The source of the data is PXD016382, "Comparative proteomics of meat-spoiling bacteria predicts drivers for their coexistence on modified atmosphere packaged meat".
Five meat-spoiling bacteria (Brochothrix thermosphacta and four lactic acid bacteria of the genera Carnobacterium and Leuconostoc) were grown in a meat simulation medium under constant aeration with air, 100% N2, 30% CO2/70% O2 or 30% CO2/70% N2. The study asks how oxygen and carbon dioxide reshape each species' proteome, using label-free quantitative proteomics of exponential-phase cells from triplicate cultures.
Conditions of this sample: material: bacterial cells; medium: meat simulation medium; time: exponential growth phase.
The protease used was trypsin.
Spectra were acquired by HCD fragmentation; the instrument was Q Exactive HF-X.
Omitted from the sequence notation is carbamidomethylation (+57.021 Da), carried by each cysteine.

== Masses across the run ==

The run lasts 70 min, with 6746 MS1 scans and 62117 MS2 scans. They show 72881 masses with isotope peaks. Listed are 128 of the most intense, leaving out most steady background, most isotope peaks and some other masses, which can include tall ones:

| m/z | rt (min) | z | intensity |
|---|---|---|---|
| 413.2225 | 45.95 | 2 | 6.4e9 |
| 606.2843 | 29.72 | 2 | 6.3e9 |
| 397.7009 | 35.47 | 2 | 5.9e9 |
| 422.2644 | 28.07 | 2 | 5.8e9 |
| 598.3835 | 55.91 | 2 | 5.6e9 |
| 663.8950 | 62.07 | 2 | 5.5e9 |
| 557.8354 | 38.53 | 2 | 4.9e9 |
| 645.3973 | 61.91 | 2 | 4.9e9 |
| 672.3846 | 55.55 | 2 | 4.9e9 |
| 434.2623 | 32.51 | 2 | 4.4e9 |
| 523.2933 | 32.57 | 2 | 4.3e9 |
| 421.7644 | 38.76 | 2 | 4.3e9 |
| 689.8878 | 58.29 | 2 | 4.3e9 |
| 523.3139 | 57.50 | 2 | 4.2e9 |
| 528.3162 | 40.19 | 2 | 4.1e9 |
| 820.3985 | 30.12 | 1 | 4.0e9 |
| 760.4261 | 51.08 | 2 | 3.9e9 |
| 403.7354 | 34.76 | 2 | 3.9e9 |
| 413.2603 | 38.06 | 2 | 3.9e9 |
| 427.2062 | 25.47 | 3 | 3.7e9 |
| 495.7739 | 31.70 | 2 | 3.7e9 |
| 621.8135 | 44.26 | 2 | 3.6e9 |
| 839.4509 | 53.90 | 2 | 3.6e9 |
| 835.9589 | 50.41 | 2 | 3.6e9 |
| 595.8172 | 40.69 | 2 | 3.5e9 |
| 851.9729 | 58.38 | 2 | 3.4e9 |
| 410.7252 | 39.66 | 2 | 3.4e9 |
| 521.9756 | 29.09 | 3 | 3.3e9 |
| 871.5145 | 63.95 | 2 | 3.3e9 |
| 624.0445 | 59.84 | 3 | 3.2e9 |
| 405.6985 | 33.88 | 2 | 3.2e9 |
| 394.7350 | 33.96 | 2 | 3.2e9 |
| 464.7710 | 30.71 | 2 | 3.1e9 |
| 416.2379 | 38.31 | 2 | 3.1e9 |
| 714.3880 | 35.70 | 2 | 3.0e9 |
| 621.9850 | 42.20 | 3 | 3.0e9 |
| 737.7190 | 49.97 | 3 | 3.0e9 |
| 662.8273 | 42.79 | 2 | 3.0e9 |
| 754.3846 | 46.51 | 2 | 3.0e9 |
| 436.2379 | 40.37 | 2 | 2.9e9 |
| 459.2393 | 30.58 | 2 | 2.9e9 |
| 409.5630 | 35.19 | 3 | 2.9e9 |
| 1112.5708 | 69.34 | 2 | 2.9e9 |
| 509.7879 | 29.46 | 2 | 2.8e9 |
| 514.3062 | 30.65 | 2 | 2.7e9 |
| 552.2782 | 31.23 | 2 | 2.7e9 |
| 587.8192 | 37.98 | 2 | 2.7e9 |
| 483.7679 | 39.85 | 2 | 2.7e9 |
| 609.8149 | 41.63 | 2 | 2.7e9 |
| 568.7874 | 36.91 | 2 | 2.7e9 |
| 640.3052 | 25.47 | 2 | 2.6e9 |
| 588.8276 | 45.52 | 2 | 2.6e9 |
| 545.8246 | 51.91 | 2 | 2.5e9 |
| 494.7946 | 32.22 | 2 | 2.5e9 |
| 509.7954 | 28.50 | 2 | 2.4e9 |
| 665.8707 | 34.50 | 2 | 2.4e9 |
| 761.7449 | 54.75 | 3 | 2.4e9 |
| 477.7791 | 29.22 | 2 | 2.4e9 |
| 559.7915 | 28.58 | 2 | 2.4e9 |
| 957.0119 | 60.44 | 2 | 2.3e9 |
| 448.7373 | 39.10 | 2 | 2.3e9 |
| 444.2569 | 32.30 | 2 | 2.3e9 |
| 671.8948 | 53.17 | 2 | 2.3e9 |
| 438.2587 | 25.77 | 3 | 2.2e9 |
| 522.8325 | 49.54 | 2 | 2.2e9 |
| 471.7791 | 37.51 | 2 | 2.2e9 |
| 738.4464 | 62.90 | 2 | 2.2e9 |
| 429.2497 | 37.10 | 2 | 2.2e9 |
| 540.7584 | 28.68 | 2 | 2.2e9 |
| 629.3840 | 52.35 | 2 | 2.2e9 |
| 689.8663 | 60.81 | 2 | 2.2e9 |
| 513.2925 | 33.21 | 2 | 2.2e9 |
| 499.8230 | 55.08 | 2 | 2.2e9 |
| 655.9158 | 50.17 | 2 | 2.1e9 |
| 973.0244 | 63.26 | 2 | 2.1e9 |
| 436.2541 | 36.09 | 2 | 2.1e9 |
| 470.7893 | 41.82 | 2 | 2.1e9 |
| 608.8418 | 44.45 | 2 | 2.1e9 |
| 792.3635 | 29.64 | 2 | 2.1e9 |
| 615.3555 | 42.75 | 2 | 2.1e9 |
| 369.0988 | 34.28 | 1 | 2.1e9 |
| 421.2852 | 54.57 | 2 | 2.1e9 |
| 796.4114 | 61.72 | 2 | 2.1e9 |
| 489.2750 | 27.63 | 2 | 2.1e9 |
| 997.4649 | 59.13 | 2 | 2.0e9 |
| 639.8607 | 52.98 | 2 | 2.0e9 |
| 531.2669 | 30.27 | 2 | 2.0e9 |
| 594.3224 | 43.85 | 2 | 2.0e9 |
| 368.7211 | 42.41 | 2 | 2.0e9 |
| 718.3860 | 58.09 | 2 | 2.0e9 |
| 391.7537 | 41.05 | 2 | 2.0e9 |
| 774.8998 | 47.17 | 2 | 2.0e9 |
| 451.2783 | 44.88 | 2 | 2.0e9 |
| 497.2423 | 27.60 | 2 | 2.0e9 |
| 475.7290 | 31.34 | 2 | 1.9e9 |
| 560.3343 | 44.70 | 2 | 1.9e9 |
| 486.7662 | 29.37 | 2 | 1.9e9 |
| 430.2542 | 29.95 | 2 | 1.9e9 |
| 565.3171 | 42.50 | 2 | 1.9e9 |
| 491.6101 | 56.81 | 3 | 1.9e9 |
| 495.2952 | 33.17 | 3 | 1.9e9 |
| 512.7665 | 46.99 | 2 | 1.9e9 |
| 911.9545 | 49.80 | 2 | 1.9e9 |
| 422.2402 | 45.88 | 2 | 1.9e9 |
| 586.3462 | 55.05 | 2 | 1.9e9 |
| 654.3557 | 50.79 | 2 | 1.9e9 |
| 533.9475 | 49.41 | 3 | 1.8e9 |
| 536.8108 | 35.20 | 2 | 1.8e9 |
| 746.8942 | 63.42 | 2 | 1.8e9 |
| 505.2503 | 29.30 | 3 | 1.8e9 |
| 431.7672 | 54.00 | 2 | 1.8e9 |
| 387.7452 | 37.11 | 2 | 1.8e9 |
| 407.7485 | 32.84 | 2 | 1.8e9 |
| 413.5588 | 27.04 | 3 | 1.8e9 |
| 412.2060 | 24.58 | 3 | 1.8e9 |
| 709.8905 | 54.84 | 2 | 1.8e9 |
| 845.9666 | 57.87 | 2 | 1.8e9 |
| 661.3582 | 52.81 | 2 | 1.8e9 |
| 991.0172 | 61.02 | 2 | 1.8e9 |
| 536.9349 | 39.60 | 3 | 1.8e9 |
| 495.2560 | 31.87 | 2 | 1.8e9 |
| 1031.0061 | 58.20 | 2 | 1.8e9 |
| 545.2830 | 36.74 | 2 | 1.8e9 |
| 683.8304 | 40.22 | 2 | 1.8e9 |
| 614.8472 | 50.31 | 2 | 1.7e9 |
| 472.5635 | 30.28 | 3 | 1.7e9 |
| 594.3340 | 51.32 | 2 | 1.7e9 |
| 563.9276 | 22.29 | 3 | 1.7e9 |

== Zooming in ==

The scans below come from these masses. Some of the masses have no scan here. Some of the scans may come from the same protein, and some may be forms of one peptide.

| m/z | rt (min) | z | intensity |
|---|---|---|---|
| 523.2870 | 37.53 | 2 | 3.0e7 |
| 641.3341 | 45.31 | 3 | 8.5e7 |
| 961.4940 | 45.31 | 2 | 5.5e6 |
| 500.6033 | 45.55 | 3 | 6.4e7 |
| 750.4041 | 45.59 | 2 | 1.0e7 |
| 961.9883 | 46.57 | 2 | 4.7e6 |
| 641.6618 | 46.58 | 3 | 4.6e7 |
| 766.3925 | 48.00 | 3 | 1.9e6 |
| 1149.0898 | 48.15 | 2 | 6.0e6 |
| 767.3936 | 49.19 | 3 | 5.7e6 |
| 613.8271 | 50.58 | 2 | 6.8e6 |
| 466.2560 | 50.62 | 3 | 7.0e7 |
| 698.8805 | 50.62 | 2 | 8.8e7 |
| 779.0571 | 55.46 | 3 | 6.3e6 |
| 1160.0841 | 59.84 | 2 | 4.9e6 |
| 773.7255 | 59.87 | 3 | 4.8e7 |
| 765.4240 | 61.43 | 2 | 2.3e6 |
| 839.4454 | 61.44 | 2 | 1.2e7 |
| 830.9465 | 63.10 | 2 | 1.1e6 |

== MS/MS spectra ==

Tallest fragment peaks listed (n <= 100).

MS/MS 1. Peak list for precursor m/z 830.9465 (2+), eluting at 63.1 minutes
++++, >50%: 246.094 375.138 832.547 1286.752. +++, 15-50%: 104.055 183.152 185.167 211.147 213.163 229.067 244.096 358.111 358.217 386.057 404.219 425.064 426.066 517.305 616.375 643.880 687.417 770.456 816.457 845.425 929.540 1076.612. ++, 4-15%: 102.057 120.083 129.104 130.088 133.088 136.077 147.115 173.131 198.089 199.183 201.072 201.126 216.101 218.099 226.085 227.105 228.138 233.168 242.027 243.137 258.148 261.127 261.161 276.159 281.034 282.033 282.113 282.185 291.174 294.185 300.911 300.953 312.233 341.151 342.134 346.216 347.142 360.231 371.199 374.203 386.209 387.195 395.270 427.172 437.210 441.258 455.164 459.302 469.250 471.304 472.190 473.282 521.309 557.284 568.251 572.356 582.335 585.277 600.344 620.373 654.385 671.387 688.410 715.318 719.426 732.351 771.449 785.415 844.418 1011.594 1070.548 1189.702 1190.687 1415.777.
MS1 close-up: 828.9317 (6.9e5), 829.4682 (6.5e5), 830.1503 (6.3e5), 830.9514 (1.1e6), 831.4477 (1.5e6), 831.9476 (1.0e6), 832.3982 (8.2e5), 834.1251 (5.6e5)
Hits:
* MNEPLFLEAVLQEK (prob. 0.99)
Peaks accounted for: immonium E (102.06), immonium M (104.06), immonium F (120.08), y1-H2O+ (129.10), y1-NH3+ (130.09), y1+ (147.12), internal PL-CO (183.15), internal VL-CO (185.17), internal PL (211.15), internal VL (213.16), internal NE-CO (216.10), a2+ (218.10), internal NE-H2O (226.09), internal EP (227.11), b2-NH3+ (229.07), internal LF-CO (233.17), internal LE (243.14), internal NE (244.10), b2+ (246.09), y2-H2O+ (258.15), internal LF (261.16), y2+ (276.16), internal NEP (341.15), a3+ (347.14), b3-NH3+ (358.11), internal PLF (358.22), internal LQE (371.20), b3+ (375.14), y3-H2O+ (386.21), y3-NH3+ (387.20), y3+ (404.22), b4-NH3+ (455.16), internal PLFL (471.30), b4+ (472.19), y4+ (517.31), a5+ (557.28), b5-NH3+ (568.25), b5+ (585.28), internal PLFLE (600.34), y5+ (616.38), y11++ (643.88), internal PLFLEA (671.39), y6+ (687.42), b6-NH3+ (715.32), b6+ (732.35), y7+ (816.46), y8+ (929.54), y9+ (1076.61), y10+ (1189.70), y11+ (1286.75)

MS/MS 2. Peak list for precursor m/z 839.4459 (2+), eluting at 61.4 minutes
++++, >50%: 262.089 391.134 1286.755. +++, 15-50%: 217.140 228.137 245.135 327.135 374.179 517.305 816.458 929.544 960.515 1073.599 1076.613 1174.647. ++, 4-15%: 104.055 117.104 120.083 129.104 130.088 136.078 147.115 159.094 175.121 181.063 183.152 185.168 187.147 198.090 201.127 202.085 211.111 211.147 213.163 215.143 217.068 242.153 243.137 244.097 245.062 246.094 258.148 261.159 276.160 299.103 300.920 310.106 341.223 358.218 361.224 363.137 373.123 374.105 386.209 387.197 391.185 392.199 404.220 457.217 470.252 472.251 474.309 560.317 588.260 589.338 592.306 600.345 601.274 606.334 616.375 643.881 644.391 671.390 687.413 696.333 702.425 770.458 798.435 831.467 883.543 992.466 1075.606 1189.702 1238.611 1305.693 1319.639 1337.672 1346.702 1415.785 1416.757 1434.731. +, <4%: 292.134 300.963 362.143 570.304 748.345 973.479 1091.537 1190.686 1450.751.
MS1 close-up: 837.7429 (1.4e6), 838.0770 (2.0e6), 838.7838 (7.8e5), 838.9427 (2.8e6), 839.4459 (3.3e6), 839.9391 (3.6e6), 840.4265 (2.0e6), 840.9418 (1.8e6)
Hits:
* M[+15.9949]NEPLFLEAVLQEK selected as M+1 (prob. 0.99)
Peaks accounted for: immonium M (104.06), immonium F (120.08), y1-H2O+ (129.10), y1-NH3+ (130.09), y1+ (147.12), internal PL-CO (183.15), internal VL-CO (185.17), b2-CH4SO+ (198.09), internal PL (211.15), internal VL (213.16), internal LE-CO (215.14), internal LQ (242.15), internal LE (243.14), internal NE (244.10), b2-NH3+ (245.06), y2-H2O+ (258.15), b2+ (262.09), y2+ (276.16), b3-CH4SO+ (327.14), internal VLQ (341.22), internal PLF (358.22), a3+ (363.14), b3-H2O+ (373.12), b3-NH3+ (374.11), y3-H2O+ (386.21), y3-NH3+ (387.20), b3+ (391.13), y3+ (404.22), y4+ (517.31), internal PLFLE (600.35), b5+ (601.27), y5+ (616.38), y11++ (643.88), internal PLFLEA (671.39), y6+ (687.41), b6+ (748.35), y7+ (816.46), y8+ (929.54), y9+ (1076.61), y10+ (1189.70), y11+ (1286.76), y12+ (1415.79)

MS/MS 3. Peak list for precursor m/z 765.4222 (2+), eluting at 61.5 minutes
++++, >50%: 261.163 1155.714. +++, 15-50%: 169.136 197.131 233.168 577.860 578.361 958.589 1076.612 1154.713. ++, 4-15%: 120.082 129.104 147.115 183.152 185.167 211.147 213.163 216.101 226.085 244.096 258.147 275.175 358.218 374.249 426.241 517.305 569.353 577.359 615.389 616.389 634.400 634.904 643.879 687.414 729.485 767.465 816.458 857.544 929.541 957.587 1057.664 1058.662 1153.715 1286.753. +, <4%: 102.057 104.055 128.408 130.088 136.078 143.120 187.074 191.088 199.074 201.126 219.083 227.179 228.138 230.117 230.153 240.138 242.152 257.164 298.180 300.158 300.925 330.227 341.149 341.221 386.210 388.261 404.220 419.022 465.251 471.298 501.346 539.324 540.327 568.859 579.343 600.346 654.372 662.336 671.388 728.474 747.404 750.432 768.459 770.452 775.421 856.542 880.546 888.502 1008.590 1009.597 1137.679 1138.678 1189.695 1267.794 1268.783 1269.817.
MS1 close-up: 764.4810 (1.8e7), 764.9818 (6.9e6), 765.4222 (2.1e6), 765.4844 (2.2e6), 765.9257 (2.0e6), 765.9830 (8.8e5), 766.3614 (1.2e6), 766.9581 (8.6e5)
Compared with scan 1, this peptide measures about 131.05 Da lighter. Recurring here: that scan's y4+, y6+, y7+, y8+, y9+, y10+, y11+ and y11++. Moved by the same mass: scan 1's b3+ to 244.10 (b2+ here), b4+ to 341.15 (b3+ here).
Hits:
* NEPLFLEAVLQEK (prob. 0.90)
* NEPLFLEAVLEQK (prob. 0.10)
Fragments explained for the leading candidate: immonium E (102.06), immonium F (120.08), y1-H2O+ (129.10), y1-NH3+ (130.09), y1+ (147.12), a2+ (216.10), b2-H2O+ (226.09), b2+ (244.10), y2-H2O+ (258.15), b3+ (341.15), y3-H2O+ (386.21), y3+ (404.22), y4+ (517.31), y11++ (643.88), y6+ (687.41), y7+ (816.46), y8+ (929.54), y9+ (1076.61), y10+ (1189.70), y11+ (1286.75)
Further peaks fit a co-eluting peptide: IFIPVTQLNLIQK, charge 2, m/z 763.98; its peaks: b2+ (261.16), y2+ (275.18), b3+ (374.25), y3+ (388.26), y4+ (501.35), y5+ (615.39), y6+ (728.47), y7+ (856.54), y8+ (957.59), y10+ (1153.72)

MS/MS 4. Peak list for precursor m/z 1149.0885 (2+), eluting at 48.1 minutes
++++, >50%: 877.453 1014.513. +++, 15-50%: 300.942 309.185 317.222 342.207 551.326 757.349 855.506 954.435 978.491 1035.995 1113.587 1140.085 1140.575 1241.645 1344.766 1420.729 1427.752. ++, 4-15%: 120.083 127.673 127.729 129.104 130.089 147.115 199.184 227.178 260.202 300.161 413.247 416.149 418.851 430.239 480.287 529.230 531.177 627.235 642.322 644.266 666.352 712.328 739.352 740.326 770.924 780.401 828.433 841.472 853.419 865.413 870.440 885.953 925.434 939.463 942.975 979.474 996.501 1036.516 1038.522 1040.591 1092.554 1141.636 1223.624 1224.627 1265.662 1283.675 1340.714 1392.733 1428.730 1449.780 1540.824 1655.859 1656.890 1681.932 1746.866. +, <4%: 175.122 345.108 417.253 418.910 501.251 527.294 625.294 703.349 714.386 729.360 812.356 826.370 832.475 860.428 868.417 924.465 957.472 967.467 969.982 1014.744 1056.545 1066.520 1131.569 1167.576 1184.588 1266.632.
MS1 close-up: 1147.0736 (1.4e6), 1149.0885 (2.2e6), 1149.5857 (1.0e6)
Hits:
* ILDANDDLSVQVHPNDAYGLK (prob. 0.99)
Peaks accounted for: y1-H2O+ (129.10), y1-NH3+ (130.09), y1+ (147.12), a2+ (199.18), b2+ (227.18), y2+ (260.20), internal LDA (300.16), y3+ (317.22), b3+ (342.21), internal NDD (345.11), b4+ (413.25), internal DAND (416.15), y4+ (480.29), b5+ (527.29), y5+ (551.33), b6-NH3+ (625.29), b6+ (642.32), y6+ (666.35), y13++ (714.39), b7-NH3+ (740.33), b7+ (757.35), y14++ (770.92), y7+ (780.40), y15++ (828.43), y8-NH3+ (860.43), b16-NH3++ (865.41), b8+ (870.44), y8+ (877.45), y16++ (885.95), b9-H2O+ (939.46), y17++ (942.98), b9+ (957.47), y18-NH3++ (969.98), y18++ (978.49), y9-H2O+ (996.50), y9+ (1014.51), y19++ (1036.00), b10-H2O+ (1038.52), b10+ (1056.55), y20++ (1092.55), y10+ (1113.59), precursor-H2O++ (1140.09), precursor-NH3++ (1140.58), b11-NH3+ (1167.58), b11+ (1184.59), y11-H2O+ (1223.62), y11-NH3+ (1224.63), y11+ (1241.65), b12-H2O+ (1265.66), b12-NH3+ (1266.63), b12+ (1283.68), y12+ (1340.71), a13+ (1392.73), b13+ (1420.73), y13+ (1427.75), y14+ (1540.82), y15+ (1655.86), b16+ (1746.87)

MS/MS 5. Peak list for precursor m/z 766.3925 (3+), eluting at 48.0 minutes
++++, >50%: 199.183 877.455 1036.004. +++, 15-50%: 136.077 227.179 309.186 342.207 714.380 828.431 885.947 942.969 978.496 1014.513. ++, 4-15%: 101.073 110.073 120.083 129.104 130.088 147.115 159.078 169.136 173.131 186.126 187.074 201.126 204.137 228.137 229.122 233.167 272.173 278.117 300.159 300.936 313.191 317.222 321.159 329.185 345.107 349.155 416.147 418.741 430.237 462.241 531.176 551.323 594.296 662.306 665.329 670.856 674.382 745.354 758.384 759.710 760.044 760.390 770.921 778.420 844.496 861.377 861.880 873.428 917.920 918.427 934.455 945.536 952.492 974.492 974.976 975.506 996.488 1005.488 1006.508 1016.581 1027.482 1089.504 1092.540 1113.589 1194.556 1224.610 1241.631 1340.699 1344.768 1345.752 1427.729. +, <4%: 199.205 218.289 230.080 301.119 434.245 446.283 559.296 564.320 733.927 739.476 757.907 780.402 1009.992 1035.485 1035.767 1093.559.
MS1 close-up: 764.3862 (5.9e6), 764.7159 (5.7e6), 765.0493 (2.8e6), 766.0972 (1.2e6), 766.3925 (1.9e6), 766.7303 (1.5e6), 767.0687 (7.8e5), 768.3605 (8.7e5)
The same neutral mass as scan 4, at another charge and at about the same time. Recurring here: scan 4's y13++, y14++, y15++, y16++, y17++, y18++, y19++ and y20++.
Hits:
* ILDANDDLSVQVHPNDAYGLK (prob. 0.98)
Peaks accounted for: immonium Q (101.07), immonium H (110.07), y1-H2O+ (129.10), y1-NH3+ (130.09), immonium Y (136.08), y1+ (147.12), internal DA-CO (159.08), internal LS-CO (173.13), internal DA (187.07), a2+ (199.18), internal LS (201.13), b2+ (227.18), internal VQ (228.14), internal LD (229.12), internal ND (230.08), internal LDA (300.16), internal DAN (301.12), y3+ (317.22), b3+ (342.21), internal NDD (345.11), internal DAND (416.15), y5+ (551.32), y12++ (670.86), y13++ (714.38), precursor-H2O+++ (760.39), y14++ (770.92), y7+ (780.40), y15++ (828.43), y8+ (877.46), y16++ (885.95), y17-NH3++ (934.46), y17++ (942.97), y18++ (978.50), y9-H2O+ (996.49), y9+ (1014.51), y19-NH3++ (1027.48), y19++ (1036.00), y20++ (1092.54), y10+ (1113.59), y11-NH3+ (1224.61), y11+ (1241.63), y12+ (1340.70), y13+ (1427.73)

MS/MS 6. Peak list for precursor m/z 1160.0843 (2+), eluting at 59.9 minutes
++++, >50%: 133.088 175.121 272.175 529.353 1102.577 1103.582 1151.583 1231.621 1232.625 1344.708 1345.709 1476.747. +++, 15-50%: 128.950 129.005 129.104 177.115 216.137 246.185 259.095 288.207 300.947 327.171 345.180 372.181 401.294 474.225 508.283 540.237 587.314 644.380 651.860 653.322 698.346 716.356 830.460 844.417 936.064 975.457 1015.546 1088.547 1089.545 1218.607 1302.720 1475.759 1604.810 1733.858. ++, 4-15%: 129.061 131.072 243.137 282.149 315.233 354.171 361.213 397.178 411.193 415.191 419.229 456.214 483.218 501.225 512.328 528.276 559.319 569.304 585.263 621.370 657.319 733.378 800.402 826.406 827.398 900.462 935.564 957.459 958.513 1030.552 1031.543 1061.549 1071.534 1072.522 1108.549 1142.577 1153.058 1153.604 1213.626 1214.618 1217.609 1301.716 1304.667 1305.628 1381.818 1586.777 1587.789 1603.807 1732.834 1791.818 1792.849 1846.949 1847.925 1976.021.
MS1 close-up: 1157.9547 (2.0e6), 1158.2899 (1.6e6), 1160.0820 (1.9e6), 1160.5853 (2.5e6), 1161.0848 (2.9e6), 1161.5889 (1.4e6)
Hits:
* SKEELEQMIESGQWDQLLR (prob. 0.99)
Peaks accounted for: y1+ (175.12), b2+ (216.14), y2+ (288.21), b3-H2O+ (327.17), b3+ (345.18), internal EEL-H2O (354.17), internal EEL (372.18), y3+ (401.29), b4-H2O+ (456.21), b4+ (474.23), internal EELE (501.23), y4-NH3+ (512.33), y4+ (529.35), a5+ (559.32), b5-H2O+ (569.30), b5+ (587.31), y5+ (644.38), b6-H2O+ (698.35), b6+ (716.36), b7-H2O+ (826.41), y6+ (830.46), b7+ (844.42), b8+ (975.46), y8+ (1015.55), b9+ (1088.55), b9+ iso1 (1089.55), y9+ (1102.58), y9+ iso1 (1103.58), y10+ (1231.62), y10+ iso1 (1232.63), y11+ (1344.71), y11+ iso1 (1345.71), y12+ (1475.76), y13-NH3+ (1586.78), y13-NH3+ iso1 (1587.79), y13+ (1603.81)

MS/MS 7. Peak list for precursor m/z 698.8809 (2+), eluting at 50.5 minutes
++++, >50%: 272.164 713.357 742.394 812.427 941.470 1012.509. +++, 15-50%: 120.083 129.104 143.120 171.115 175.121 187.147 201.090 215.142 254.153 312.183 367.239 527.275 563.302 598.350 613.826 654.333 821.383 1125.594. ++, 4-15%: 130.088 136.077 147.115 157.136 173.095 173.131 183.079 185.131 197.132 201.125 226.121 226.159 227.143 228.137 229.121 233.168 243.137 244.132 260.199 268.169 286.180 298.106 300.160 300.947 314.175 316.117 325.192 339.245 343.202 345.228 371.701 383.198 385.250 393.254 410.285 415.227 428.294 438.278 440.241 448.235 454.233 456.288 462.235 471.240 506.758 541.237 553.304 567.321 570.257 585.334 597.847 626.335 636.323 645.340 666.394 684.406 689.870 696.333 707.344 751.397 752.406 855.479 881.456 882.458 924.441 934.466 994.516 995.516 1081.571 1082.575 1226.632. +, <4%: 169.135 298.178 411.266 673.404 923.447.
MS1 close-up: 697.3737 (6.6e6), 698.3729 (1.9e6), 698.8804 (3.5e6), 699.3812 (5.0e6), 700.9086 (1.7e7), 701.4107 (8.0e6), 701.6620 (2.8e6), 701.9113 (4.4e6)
Hits:
* GLTLAEVWSQHR (prob. 0.99)
Peaks accounted for: a2+ (143.12), internal LA-CO (157.14), b2+ (171.12), internal AE-CO (173.10), y1+ (175.12), internal AE-H2O (183.08), internal LA (185.13), internal LT-CO (187.15), internal LT-H2O (197.13), internal AE (201.09), internal EV-CO (201.13), internal LT (215.14), internal EV (229.12), b3-H2O+ (254.15), internal TLA-H2O (268.17), b3+ (272.16), internal TLA (286.18), internal AEV (300.16), y2+ (312.18), internal LAE (314.18), b4-H2O+ (367.24), b4+ (385.25), internal TLAE (415.23), a5+ (428.29), b5-H2O+ (438.28), y3+ (440.24), b5+ (456.29), y7-H2O++ (462.24), y7++ (471.24), y8++ (506.76), y4+ (527.28), y9++ (563.30), b6-H2O+ (567.32), b6+ (585.33), y10++ (613.83), b7-H2O+ (666.39), b7+ (684.41), precursor-H2O++ (689.87), y5-NH3+ (696.33), y5+ (713.36), y6+ (812.43), y7-NH3+ (924.44), y7+ (941.47), y8+ (1012.51), y9+ (1125.59)

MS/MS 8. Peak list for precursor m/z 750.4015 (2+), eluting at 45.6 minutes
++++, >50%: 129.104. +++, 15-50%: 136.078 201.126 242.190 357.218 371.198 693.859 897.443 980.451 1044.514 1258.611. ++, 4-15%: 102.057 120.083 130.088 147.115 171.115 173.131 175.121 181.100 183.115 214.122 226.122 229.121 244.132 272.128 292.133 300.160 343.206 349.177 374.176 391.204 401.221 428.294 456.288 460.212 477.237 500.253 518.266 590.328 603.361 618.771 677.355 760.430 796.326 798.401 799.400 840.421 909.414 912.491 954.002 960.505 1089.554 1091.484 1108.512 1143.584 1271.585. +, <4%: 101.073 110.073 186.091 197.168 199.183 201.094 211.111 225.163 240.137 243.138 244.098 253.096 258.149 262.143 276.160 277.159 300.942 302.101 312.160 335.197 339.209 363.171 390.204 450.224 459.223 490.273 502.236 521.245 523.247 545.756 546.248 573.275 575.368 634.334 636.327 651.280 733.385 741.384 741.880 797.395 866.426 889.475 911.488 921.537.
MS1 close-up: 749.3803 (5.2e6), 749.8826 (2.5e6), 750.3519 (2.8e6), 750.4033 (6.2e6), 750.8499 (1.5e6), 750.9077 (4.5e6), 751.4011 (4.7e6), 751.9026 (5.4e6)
Hits:
* LKDVFGYSLQSDK (prob. 0.99)
Peaks accounted for: immonium Q (101.07), immonium F (120.08), y1-H2O+ (129.10), y1-NH3+ (130.09), immonium Y (136.08), y1+ (147.12), b2-NH3+ (225.16), b2+ (242.19), y2-H2O+ (244.13), y2+ (262.14), b3-H2O+ (339.21), y3+ (349.18), b3+ (357.22), a4+ (428.29), b4+ (456.29), y4-H2O+ (459.22), y4-NH3+ (460.21), y4+ (477.24), internal KDVF (490.27), y5+ (590.33), b5+ (603.36), y6+ (677.36), y12++ (693.86), precursor-NH3++ (741.88), y7+ (840.42), y8+ (897.44), y9+ (1044.51), y10+ (1143.58), y11+ (1258.61)
Further peaks fit a co-eluting peptide: LSEEQIYIMNEK, charge 2, m/z 748.88; its peaks: b2+ (201.13), y2+ (276.16), y3+ (390.20), y4+ (521.25), y5+ (634.33), y6+ (797.40)

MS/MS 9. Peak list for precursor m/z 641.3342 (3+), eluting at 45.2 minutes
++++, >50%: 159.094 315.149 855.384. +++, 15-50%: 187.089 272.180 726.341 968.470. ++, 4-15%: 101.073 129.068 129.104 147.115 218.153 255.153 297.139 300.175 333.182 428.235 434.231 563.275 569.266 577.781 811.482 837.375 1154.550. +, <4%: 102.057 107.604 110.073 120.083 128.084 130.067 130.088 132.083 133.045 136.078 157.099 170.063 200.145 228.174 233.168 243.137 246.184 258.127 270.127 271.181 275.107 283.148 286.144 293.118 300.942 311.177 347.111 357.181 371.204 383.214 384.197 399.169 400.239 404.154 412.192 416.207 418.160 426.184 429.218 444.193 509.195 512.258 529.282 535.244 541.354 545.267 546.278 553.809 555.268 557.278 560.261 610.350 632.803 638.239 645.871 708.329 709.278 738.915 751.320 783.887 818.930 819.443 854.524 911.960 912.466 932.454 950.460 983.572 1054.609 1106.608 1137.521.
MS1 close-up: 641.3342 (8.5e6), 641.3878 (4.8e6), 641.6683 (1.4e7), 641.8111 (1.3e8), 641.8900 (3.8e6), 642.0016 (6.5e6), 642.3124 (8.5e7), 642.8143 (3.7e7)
Hits:
* VGECWAISAHPNGPSIVK (prob. 0.99)
Peaks accounted for: immonium E (102.06), immonium H (110.07), a2+ (129.10), y1-NH3+ (130.09), immonium C(cam) (133.05), y1+ (147.12), b2+ (157.10), immonium W (159.09), y2-H2O+ (228.17), y2+ (246.18), y5++ (272.18), b3+ (286.14), internal CWA (418.16), y11++ (553.81), y12++ (610.35), y13++ (645.87), y14++ (738.92), y8+ (811.48), y15++ (818.93), y17++ (911.96), y17++ iso1 (912.47), y11+ (1106.61)
Further peaks fit a co-eluting peptide: GAWLEYETDAK, charge 2, m/z 641.81; its peaks: b2+ (129.07), y2+ (218.15), b3+ (315.15), y3+ (333.18), b4+ (428.24), y4+ (434.23), b5+ (557.28), y5+ (563.28), y6+ (726.34), y7+ (855.38), y8+ (968.47), y9+ (1154.55)

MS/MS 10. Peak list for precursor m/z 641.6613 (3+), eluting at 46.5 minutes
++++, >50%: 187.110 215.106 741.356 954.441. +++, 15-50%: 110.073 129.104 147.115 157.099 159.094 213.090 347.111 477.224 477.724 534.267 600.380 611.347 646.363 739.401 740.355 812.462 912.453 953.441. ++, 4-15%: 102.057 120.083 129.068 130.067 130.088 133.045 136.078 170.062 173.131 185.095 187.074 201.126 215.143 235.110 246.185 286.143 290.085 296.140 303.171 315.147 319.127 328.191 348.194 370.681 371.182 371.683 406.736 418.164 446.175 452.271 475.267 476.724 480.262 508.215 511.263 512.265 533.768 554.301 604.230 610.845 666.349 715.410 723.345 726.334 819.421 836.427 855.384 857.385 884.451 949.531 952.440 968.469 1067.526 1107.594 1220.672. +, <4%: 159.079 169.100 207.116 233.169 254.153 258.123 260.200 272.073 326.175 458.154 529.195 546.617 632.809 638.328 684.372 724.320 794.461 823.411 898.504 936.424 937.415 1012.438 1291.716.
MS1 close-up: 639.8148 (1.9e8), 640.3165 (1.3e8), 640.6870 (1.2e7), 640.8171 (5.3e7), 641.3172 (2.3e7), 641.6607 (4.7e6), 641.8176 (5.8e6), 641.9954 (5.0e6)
Compared with scan 9, this peptide measures about 0.98 Da heavier. The peaks in common include scan 9's b2+, b3+, y1+ and y2+. Shifted by that mass, divided by the ion's charge: that scan's y8+ to 812.46, y11+ to 1107.59, y11++ to 554.30, y12++ to 610.85, y13++ to 646.36.
Hits:
* VGECWAISAHPN[+0.9840]GPSIVK (prob. 0.99)
Peaks accounted for: immonium E (102.06), immonium H (110.07), a2+ (129.10), y1-NH3+ (130.09), immonium C(cam) (133.05), y1+ (147.12), b2+ (157.10), immonium W (159.09), y4-NH3++ (215.14), y2+ (246.19), b3+ (286.14), internal SAH (296.14), y8++ (406.74), b4+ (446.18), y9++ (475.27), y15+++ (546.62), y11++ (554.30), y6+ (600.38), y12++ (610.85), y12++ iso1 (611.35), y13++ (646.36), y7+ (715.41), y14++ (739.40), y8+ (812.46), y15++ (819.42), y17++ (912.45), y9+ (949.53), y11+ (1107.59), y12+ (1220.67), y13+ (1291.72)

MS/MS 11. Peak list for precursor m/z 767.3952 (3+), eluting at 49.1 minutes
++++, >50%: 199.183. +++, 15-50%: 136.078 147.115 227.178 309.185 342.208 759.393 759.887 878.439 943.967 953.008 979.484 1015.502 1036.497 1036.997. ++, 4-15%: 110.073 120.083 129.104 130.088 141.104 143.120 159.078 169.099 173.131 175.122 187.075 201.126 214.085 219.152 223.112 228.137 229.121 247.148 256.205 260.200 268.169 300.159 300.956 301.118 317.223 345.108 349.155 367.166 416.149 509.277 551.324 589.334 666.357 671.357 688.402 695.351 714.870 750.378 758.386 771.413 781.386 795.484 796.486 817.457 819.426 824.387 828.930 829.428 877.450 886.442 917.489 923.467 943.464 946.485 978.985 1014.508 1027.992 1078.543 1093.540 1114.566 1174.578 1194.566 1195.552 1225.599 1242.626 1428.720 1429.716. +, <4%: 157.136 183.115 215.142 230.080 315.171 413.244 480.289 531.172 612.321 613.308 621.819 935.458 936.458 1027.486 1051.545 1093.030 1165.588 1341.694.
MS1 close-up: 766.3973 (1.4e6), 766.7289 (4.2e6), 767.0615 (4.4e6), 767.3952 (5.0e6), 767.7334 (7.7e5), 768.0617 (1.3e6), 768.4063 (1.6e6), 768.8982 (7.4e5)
Hits:
* ILDANDDLSVQVHPDDAYGLK selected as M+2 (prob. 0.98)
Peaks accounted for: immonium H (110.07), y1-H2O+ (129.10), y1-NH3+ (130.09), immonium Y (136.08), y1+ (147.12), internal DA-CO (159.08), internal LS-CO (173.13), internal LS-H2O (183.12), internal DA (187.08), a2+ (199.18), internal LS (201.13), b2+ (227.18), internal VQ (228.14), internal LD (229.12), internal ND (230.08), y2+ (260.20), internal LDA (300.16), internal DAN (301.12), internal SVQ (315.17), y3+ (317.22), b3+ (342.21), internal NDD (345.11), b4+ (413.24), internal DAND (416.15), y4+ (480.29), b5-H2O+ (509.28), y5+ (551.32), y11-NH3++ (613.31), y11++ (621.82), y6+ (666.36), y12++ (671.36), y13++ (714.87), b14++ (759.39), b14++ iso1 (759.89), y14++ (771.41), y7+ (781.39), y15++ (828.93), y15++ iso1 (829.43), y8+ (878.44), y16++ (886.44), y17++ (943.46), y17++ iso1 (943.97), y18++ (978.99), y18++ iso1 (979.48), y9+ (1015.50), y19-H2O++ (1027.49), y19-NH3++ (1027.99), y19++ (1036.50), y19++ iso1 (1037.00), y20++ (1093.03), y20++ iso1 (1093.54), y10+ (1114.57), y11-NH3+ (1225.60), y11+ (1242.63), y12+ (1341.69), y13+ (1428.72), y13+ iso1 (1429.72)

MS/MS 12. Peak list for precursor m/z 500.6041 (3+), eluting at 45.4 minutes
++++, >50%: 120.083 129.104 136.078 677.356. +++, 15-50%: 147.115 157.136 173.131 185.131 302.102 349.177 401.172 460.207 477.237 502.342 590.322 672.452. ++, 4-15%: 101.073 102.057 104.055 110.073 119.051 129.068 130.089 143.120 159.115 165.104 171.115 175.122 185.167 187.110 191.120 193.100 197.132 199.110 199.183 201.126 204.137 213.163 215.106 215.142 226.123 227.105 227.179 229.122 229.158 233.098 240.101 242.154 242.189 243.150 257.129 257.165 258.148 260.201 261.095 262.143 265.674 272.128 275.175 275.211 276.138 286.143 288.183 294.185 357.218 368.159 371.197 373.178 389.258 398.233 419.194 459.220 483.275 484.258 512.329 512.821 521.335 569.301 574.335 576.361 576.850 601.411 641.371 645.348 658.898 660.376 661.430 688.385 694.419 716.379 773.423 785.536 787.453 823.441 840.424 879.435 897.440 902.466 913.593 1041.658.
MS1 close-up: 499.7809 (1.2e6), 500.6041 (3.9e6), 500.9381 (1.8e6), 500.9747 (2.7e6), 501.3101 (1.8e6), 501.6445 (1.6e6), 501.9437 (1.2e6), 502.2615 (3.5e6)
Same neutral mass as scan 8, at another charge and at about the same time. The peaks in common include that scan's y1+, y2+, y3+, y4+, y5+, y6+, y7+ and y8+.
Hits:
* LKDVFGYSLQSDK (prob. 0.99)
Peaks accounted for: immonium Q (101.07), immonium F (120.08), y1-H2O+ (129.10), y1-NH3+ (130.09), immonium Y (136.08), y1+ (147.12), b2+ (242.19), y2+ (262.14), y3+ (349.18), b3+ (357.22), y4-H2O+ (459.22), y4-NH3+ (460.21), y4+ (477.24), y5+ (590.32), b6+ (660.38), y6+ (677.36), b7+ (823.44), y7+ (840.42), y8-H2O+ (879.44), y8+ (897.44)

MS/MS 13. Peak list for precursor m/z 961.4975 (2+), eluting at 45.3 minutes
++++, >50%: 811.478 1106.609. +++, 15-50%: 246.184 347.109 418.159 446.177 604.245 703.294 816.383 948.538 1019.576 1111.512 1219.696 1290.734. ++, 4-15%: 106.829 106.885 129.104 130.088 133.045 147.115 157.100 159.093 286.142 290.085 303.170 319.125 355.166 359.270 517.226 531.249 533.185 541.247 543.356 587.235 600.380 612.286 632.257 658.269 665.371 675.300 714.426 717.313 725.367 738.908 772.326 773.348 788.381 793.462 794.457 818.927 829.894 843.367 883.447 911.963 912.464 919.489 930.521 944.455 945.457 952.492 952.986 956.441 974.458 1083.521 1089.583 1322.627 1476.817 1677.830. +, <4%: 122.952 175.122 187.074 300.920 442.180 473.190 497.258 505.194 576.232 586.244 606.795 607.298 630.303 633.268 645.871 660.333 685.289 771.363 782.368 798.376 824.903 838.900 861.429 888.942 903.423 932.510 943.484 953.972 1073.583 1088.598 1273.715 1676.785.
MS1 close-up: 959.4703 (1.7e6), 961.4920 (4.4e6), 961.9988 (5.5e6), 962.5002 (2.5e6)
The same neutral mass as scan 9, at another charge and at about the same time. The peaks in common include scan 9's y1+, y2+, y8+, y11+, y13++, y14++, y15++ and y17++.
Hits:
* VGECWAISAHPNGPSIVK (prob. 0.99)
Peaks accounted for: a2+ (129.10), y1-NH3+ (130.09), immonium C(cam) (133.05), y1+ (147.12), b2+ (157.10), immonium W (159.09), internal GE (187.07), y2+ (246.18), b3+ (286.14), internal EC (290.09), internal GEC (347.11), y3+ (359.27), internal CWA (418.16), b4+ (446.18), internal CWAI (531.25), internal GECW (533.19), y5+ (543.36), y6+ (600.38), b5+ (632.26), y13++ (645.87), a6+ (675.30), b6-H2O+ (685.29), b6+ (703.29), y7+ (714.43), y14++ (738.91), b15++ (782.37), a7+ (788.38), y8-H2O+ (793.46), y8-NH3+ (794.46), b7-H2O+ (798.38), y8+ (811.48), b7+ (816.38), y15++ (818.93), b16-H2O++ (829.89), b16++ (838.90), y16++ (883.45), b8+ (903.42), y17++ (911.96), y17++ iso1 (912.46), y9-H2O+ (930.52), y9+ (948.54), precursor-H2O++ (952.49), precursor-NH3++ (952.99), b9-H2O+ (956.44), b9+ (974.46), y10+ (1019.58), a10+ (1083.52), y11-H2O+ (1088.60), y11-NH3+ (1089.58), y11+ (1106.61), b10+ (1111.51), y12+ (1219.70), y13-NH3+ (1273.72), y13+ (1290.73), y14+ (1476.82)

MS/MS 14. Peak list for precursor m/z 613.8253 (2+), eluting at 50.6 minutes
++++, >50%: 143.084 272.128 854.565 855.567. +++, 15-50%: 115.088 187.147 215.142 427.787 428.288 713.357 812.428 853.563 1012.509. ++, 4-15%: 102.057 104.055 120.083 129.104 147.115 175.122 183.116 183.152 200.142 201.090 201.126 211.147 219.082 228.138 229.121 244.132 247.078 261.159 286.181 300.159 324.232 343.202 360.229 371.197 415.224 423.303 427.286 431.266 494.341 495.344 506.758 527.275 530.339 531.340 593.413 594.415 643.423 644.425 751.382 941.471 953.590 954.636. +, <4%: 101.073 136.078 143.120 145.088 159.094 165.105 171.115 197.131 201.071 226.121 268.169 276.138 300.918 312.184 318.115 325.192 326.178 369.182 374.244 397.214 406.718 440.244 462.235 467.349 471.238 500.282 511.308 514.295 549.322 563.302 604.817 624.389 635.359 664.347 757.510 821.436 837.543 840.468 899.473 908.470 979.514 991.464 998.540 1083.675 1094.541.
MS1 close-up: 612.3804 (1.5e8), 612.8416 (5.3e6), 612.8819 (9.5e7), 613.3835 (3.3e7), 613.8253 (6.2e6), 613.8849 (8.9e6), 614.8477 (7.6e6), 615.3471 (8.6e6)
Against scan 7, this peptide measures about 170.11 Da lighter. The peaks in common include that scan's y4+, y5+, y6+, y7+, y7++, y8+, y8++ and y9++. Moved by the same mass: scan 7's b4+ to 215.14 (b2+ here), b5+ to 286.18 (b3+ here), b6+ to 415.22 (b4+ here), b7+ to 514.30 (b5+ here).
Hits:
* TLAEVWSQHR (prob. 0.99)
Peaks accounted for: immonium Q (101.07), immonium E (102.06), immonium W (159.09), y1+ (175.12), a2+ (187.15), b2-H2O+ (197.13), b2+ (215.14), b3-H2O+ (268.17), b3+ (286.18), internal AEV (300.16), y2+ (312.18), b4-H2O+ (397.21), y6++ (406.72), b4+ (415.22), y3+ (440.24), y7-H2O++ (462.24), y7++ (471.24), y8++ (506.76), b5+ (514.30), y4+ (527.28), y9++ (563.30), precursor-H2O++ (604.82), y5+ (713.36), y6+ (812.43), y7+ (941.47), y8+ (1012.51)

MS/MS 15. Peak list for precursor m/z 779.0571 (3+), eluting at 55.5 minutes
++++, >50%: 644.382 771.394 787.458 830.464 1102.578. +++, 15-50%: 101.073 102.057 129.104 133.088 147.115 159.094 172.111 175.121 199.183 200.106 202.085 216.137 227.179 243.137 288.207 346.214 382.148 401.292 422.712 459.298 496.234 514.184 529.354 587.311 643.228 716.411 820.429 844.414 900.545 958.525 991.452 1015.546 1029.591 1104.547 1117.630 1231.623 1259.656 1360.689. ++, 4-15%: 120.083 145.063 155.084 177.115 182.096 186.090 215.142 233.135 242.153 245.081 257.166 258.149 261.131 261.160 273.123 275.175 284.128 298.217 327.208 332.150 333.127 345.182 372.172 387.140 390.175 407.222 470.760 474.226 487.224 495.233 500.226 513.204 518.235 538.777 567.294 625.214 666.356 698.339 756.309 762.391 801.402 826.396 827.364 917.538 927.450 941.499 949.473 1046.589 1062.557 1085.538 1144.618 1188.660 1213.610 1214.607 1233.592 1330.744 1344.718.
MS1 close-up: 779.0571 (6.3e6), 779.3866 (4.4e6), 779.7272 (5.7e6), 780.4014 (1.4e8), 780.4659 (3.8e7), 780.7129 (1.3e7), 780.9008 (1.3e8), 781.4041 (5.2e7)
Compared with scan 6, the neutral mass is about 16.00 Da heavier. The peaks in common include scan 6's y3+, y4+, y5+, y6+, y8+, y9+, y10+ and y11+. Moved by the same mass: that scan's b8+ to 991.45, b9+ to 1104.55.
Hits:
* SKEELEQM[+15.9949]IESGQWDQLLR (prob. 0.99)
Peaks accounted for: immonium Q (101.07), immonium E (102.06), internal SG (145.06), immonium W (159.09), y1+ (175.12), internal GQ (186.09), internal LL-CO (199.18), internal EL-CO (215.14), b2+ (216.14), internal LL (227.18), internal M[+15.9949]I-CO (233.14), internal QL (242.15), internal EL (243.14), internal KE (258.15), internal M[+15.9949]I (261.13), internal SGQ (273.12), y2+ (288.21), b3+ (345.18), internal GQW (372.17), internal M[+15.9949]IE (390.18), y3+ (401.29), y6-NH3++ (407.22), b7++ (422.71), y7-H2O++ (470.76), b4+ (474.23), b8-H2O++ (487.22), b8++ (496.23), internal LEQM[+15.9949] (518.24), y4+ (529.35), b5+ (587.31), y5+ (644.38), b6-H2O+ (698.34), y13-H2O++ (801.40), y6+ (830.46), b7+ (844.41), b8-CH4SO+ (927.45), y7-NH3+ (941.50), y7+ (958.53), b8+ (991.45), y8+ (1015.55), y9+ (1102.58), b9+ (1104.55), y10-H2O+ (1213.61), y10-NH3+ (1214.61), y10+ (1231.62), b10+ (1233.59), y11+ (1344.72)

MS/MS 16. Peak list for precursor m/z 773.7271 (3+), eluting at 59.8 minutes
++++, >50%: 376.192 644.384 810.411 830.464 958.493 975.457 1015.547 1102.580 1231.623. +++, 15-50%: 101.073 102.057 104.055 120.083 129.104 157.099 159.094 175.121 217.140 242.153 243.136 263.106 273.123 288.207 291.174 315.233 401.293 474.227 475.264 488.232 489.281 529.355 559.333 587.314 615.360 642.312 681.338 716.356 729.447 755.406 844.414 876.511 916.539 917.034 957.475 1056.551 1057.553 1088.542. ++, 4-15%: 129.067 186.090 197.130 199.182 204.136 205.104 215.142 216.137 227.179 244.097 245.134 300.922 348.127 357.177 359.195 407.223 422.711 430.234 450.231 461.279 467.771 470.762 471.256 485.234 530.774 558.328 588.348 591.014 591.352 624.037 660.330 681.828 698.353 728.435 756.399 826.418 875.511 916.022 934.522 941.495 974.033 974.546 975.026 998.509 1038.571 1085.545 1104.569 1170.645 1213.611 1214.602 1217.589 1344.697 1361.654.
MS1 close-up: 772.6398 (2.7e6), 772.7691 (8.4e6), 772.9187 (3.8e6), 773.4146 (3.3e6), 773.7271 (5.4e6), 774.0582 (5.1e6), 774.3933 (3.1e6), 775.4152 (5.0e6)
The same neutral mass as scan 6, in a different charge state and at about the same time. Shared peaks include scan 6's y3+, y4+, y5+, y6+, y8+, y9+, y10+ and y11+.
Hits:
* SKEELEQMIESGQWDQLLR (prob. 0.99)
Peaks accounted for: immonium Q (101.07), immonium E (102.06), immonium M (104.06), immonium W (159.09), y1+ (175.12), internal GQ (186.09), internal LL-CO (199.18), internal EL-CO (215.14), b2+ (216.14), internal MI-CO (217.14), internal LL (227.18), internal QL (242.15), internal EL (243.14), internal DQ (244.10), internal MI (245.13), internal SGQ (273.12), y2+ (288.21), y3+ (401.29), y6-NH3++ (407.22), b7++ (422.71), y7-H2O++ (470.76), y7-NH3++ (471.26), b4+ (474.23), b8++ (488.23), y4+ (529.36), b5+ (587.31), y5+ (644.38), b6+ (716.36), y6+ (830.46), b7+ (844.41), y7-NH3+ (941.50), b8+ (975.46), y8+ (1015.55), y9-NH3+ (1085.55), b9+ (1088.54), y9+ (1102.58), y10-H2O+ (1213.61), y10-NH3+ (1214.60), b10+ (1217.59), y10+ (1231.62), y11+ (1344.70), b12+ (1361.65)
Further peaks fit a co-eluting peptide: FDIIVFPAPDAPDK, charge 2, m/z 772.92; its peaks: b2+ (263.11), y3+ (359.20), b3+ (376.19), y4+ (430.23), b4+ (489.28), b5+ (588.35), y8+ (810.41), y9+ (957.48), y10+ (1056.55)

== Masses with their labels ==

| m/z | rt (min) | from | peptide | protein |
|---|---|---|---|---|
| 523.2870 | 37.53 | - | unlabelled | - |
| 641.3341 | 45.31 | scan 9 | VGECWAISAHPNGPSIVK | manA |
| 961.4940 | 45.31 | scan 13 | VGECWAISAHPNGPSIVK | manA |
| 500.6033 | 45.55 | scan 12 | LKDVFGYSLQSDK | manA |
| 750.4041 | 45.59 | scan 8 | LKDVFGYSLQSDK | manA |
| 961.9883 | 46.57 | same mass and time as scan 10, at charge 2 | VGECWAISAHPN[+0.9840]GPSIVK | manA |
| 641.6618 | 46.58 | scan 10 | VGECWAISAHPN[+0.9840]GPSIVK | manA |
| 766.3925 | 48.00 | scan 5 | ILDANDDLSVQVHPNDAYGLK | manA |
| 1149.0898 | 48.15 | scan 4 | ILDANDDLSVQVHPNDAYGLK | manA |
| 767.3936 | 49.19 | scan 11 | ILDANDDLSVQVHPDDAYGLK selected as M+2 | manA (or a close relative) |
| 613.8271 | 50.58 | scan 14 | TLAEVWSQHR | manA |
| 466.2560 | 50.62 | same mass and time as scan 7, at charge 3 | GLTLAEVWSQHR | manA |
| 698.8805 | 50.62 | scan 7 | GLTLAEVWSQHR | manA |
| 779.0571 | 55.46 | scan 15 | SKEELEQM[+15.9949]IESGQWDQLLR | manA |
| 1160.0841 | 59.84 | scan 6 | SKEELEQMIESGQWDQLLR | manA |
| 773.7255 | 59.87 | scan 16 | SKEELEQMIESGQWDQLLR | manA |
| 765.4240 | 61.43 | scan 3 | NEPLFLEAVLQEK | manA |
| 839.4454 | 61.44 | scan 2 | M[+15.9949]NEPLFLEAVLQEK selected as M+1 | manA |
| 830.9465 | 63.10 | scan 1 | MNEPLFLEAVLQEK | manA |

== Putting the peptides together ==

- Scans 1, 2, 3, 4, 5, 6, 7, 8, 9, 10, 11, 12, 13, 14, 15 and 16: 9 peptides of Mannose-6-phosphate isomerase (manA, A0A7Z8D3J7). These scans cover residues 1-14, 21-51, 57-68, 85-105 and 135-153 of its 320 residues. 1 of the peptides could also come from a close relative.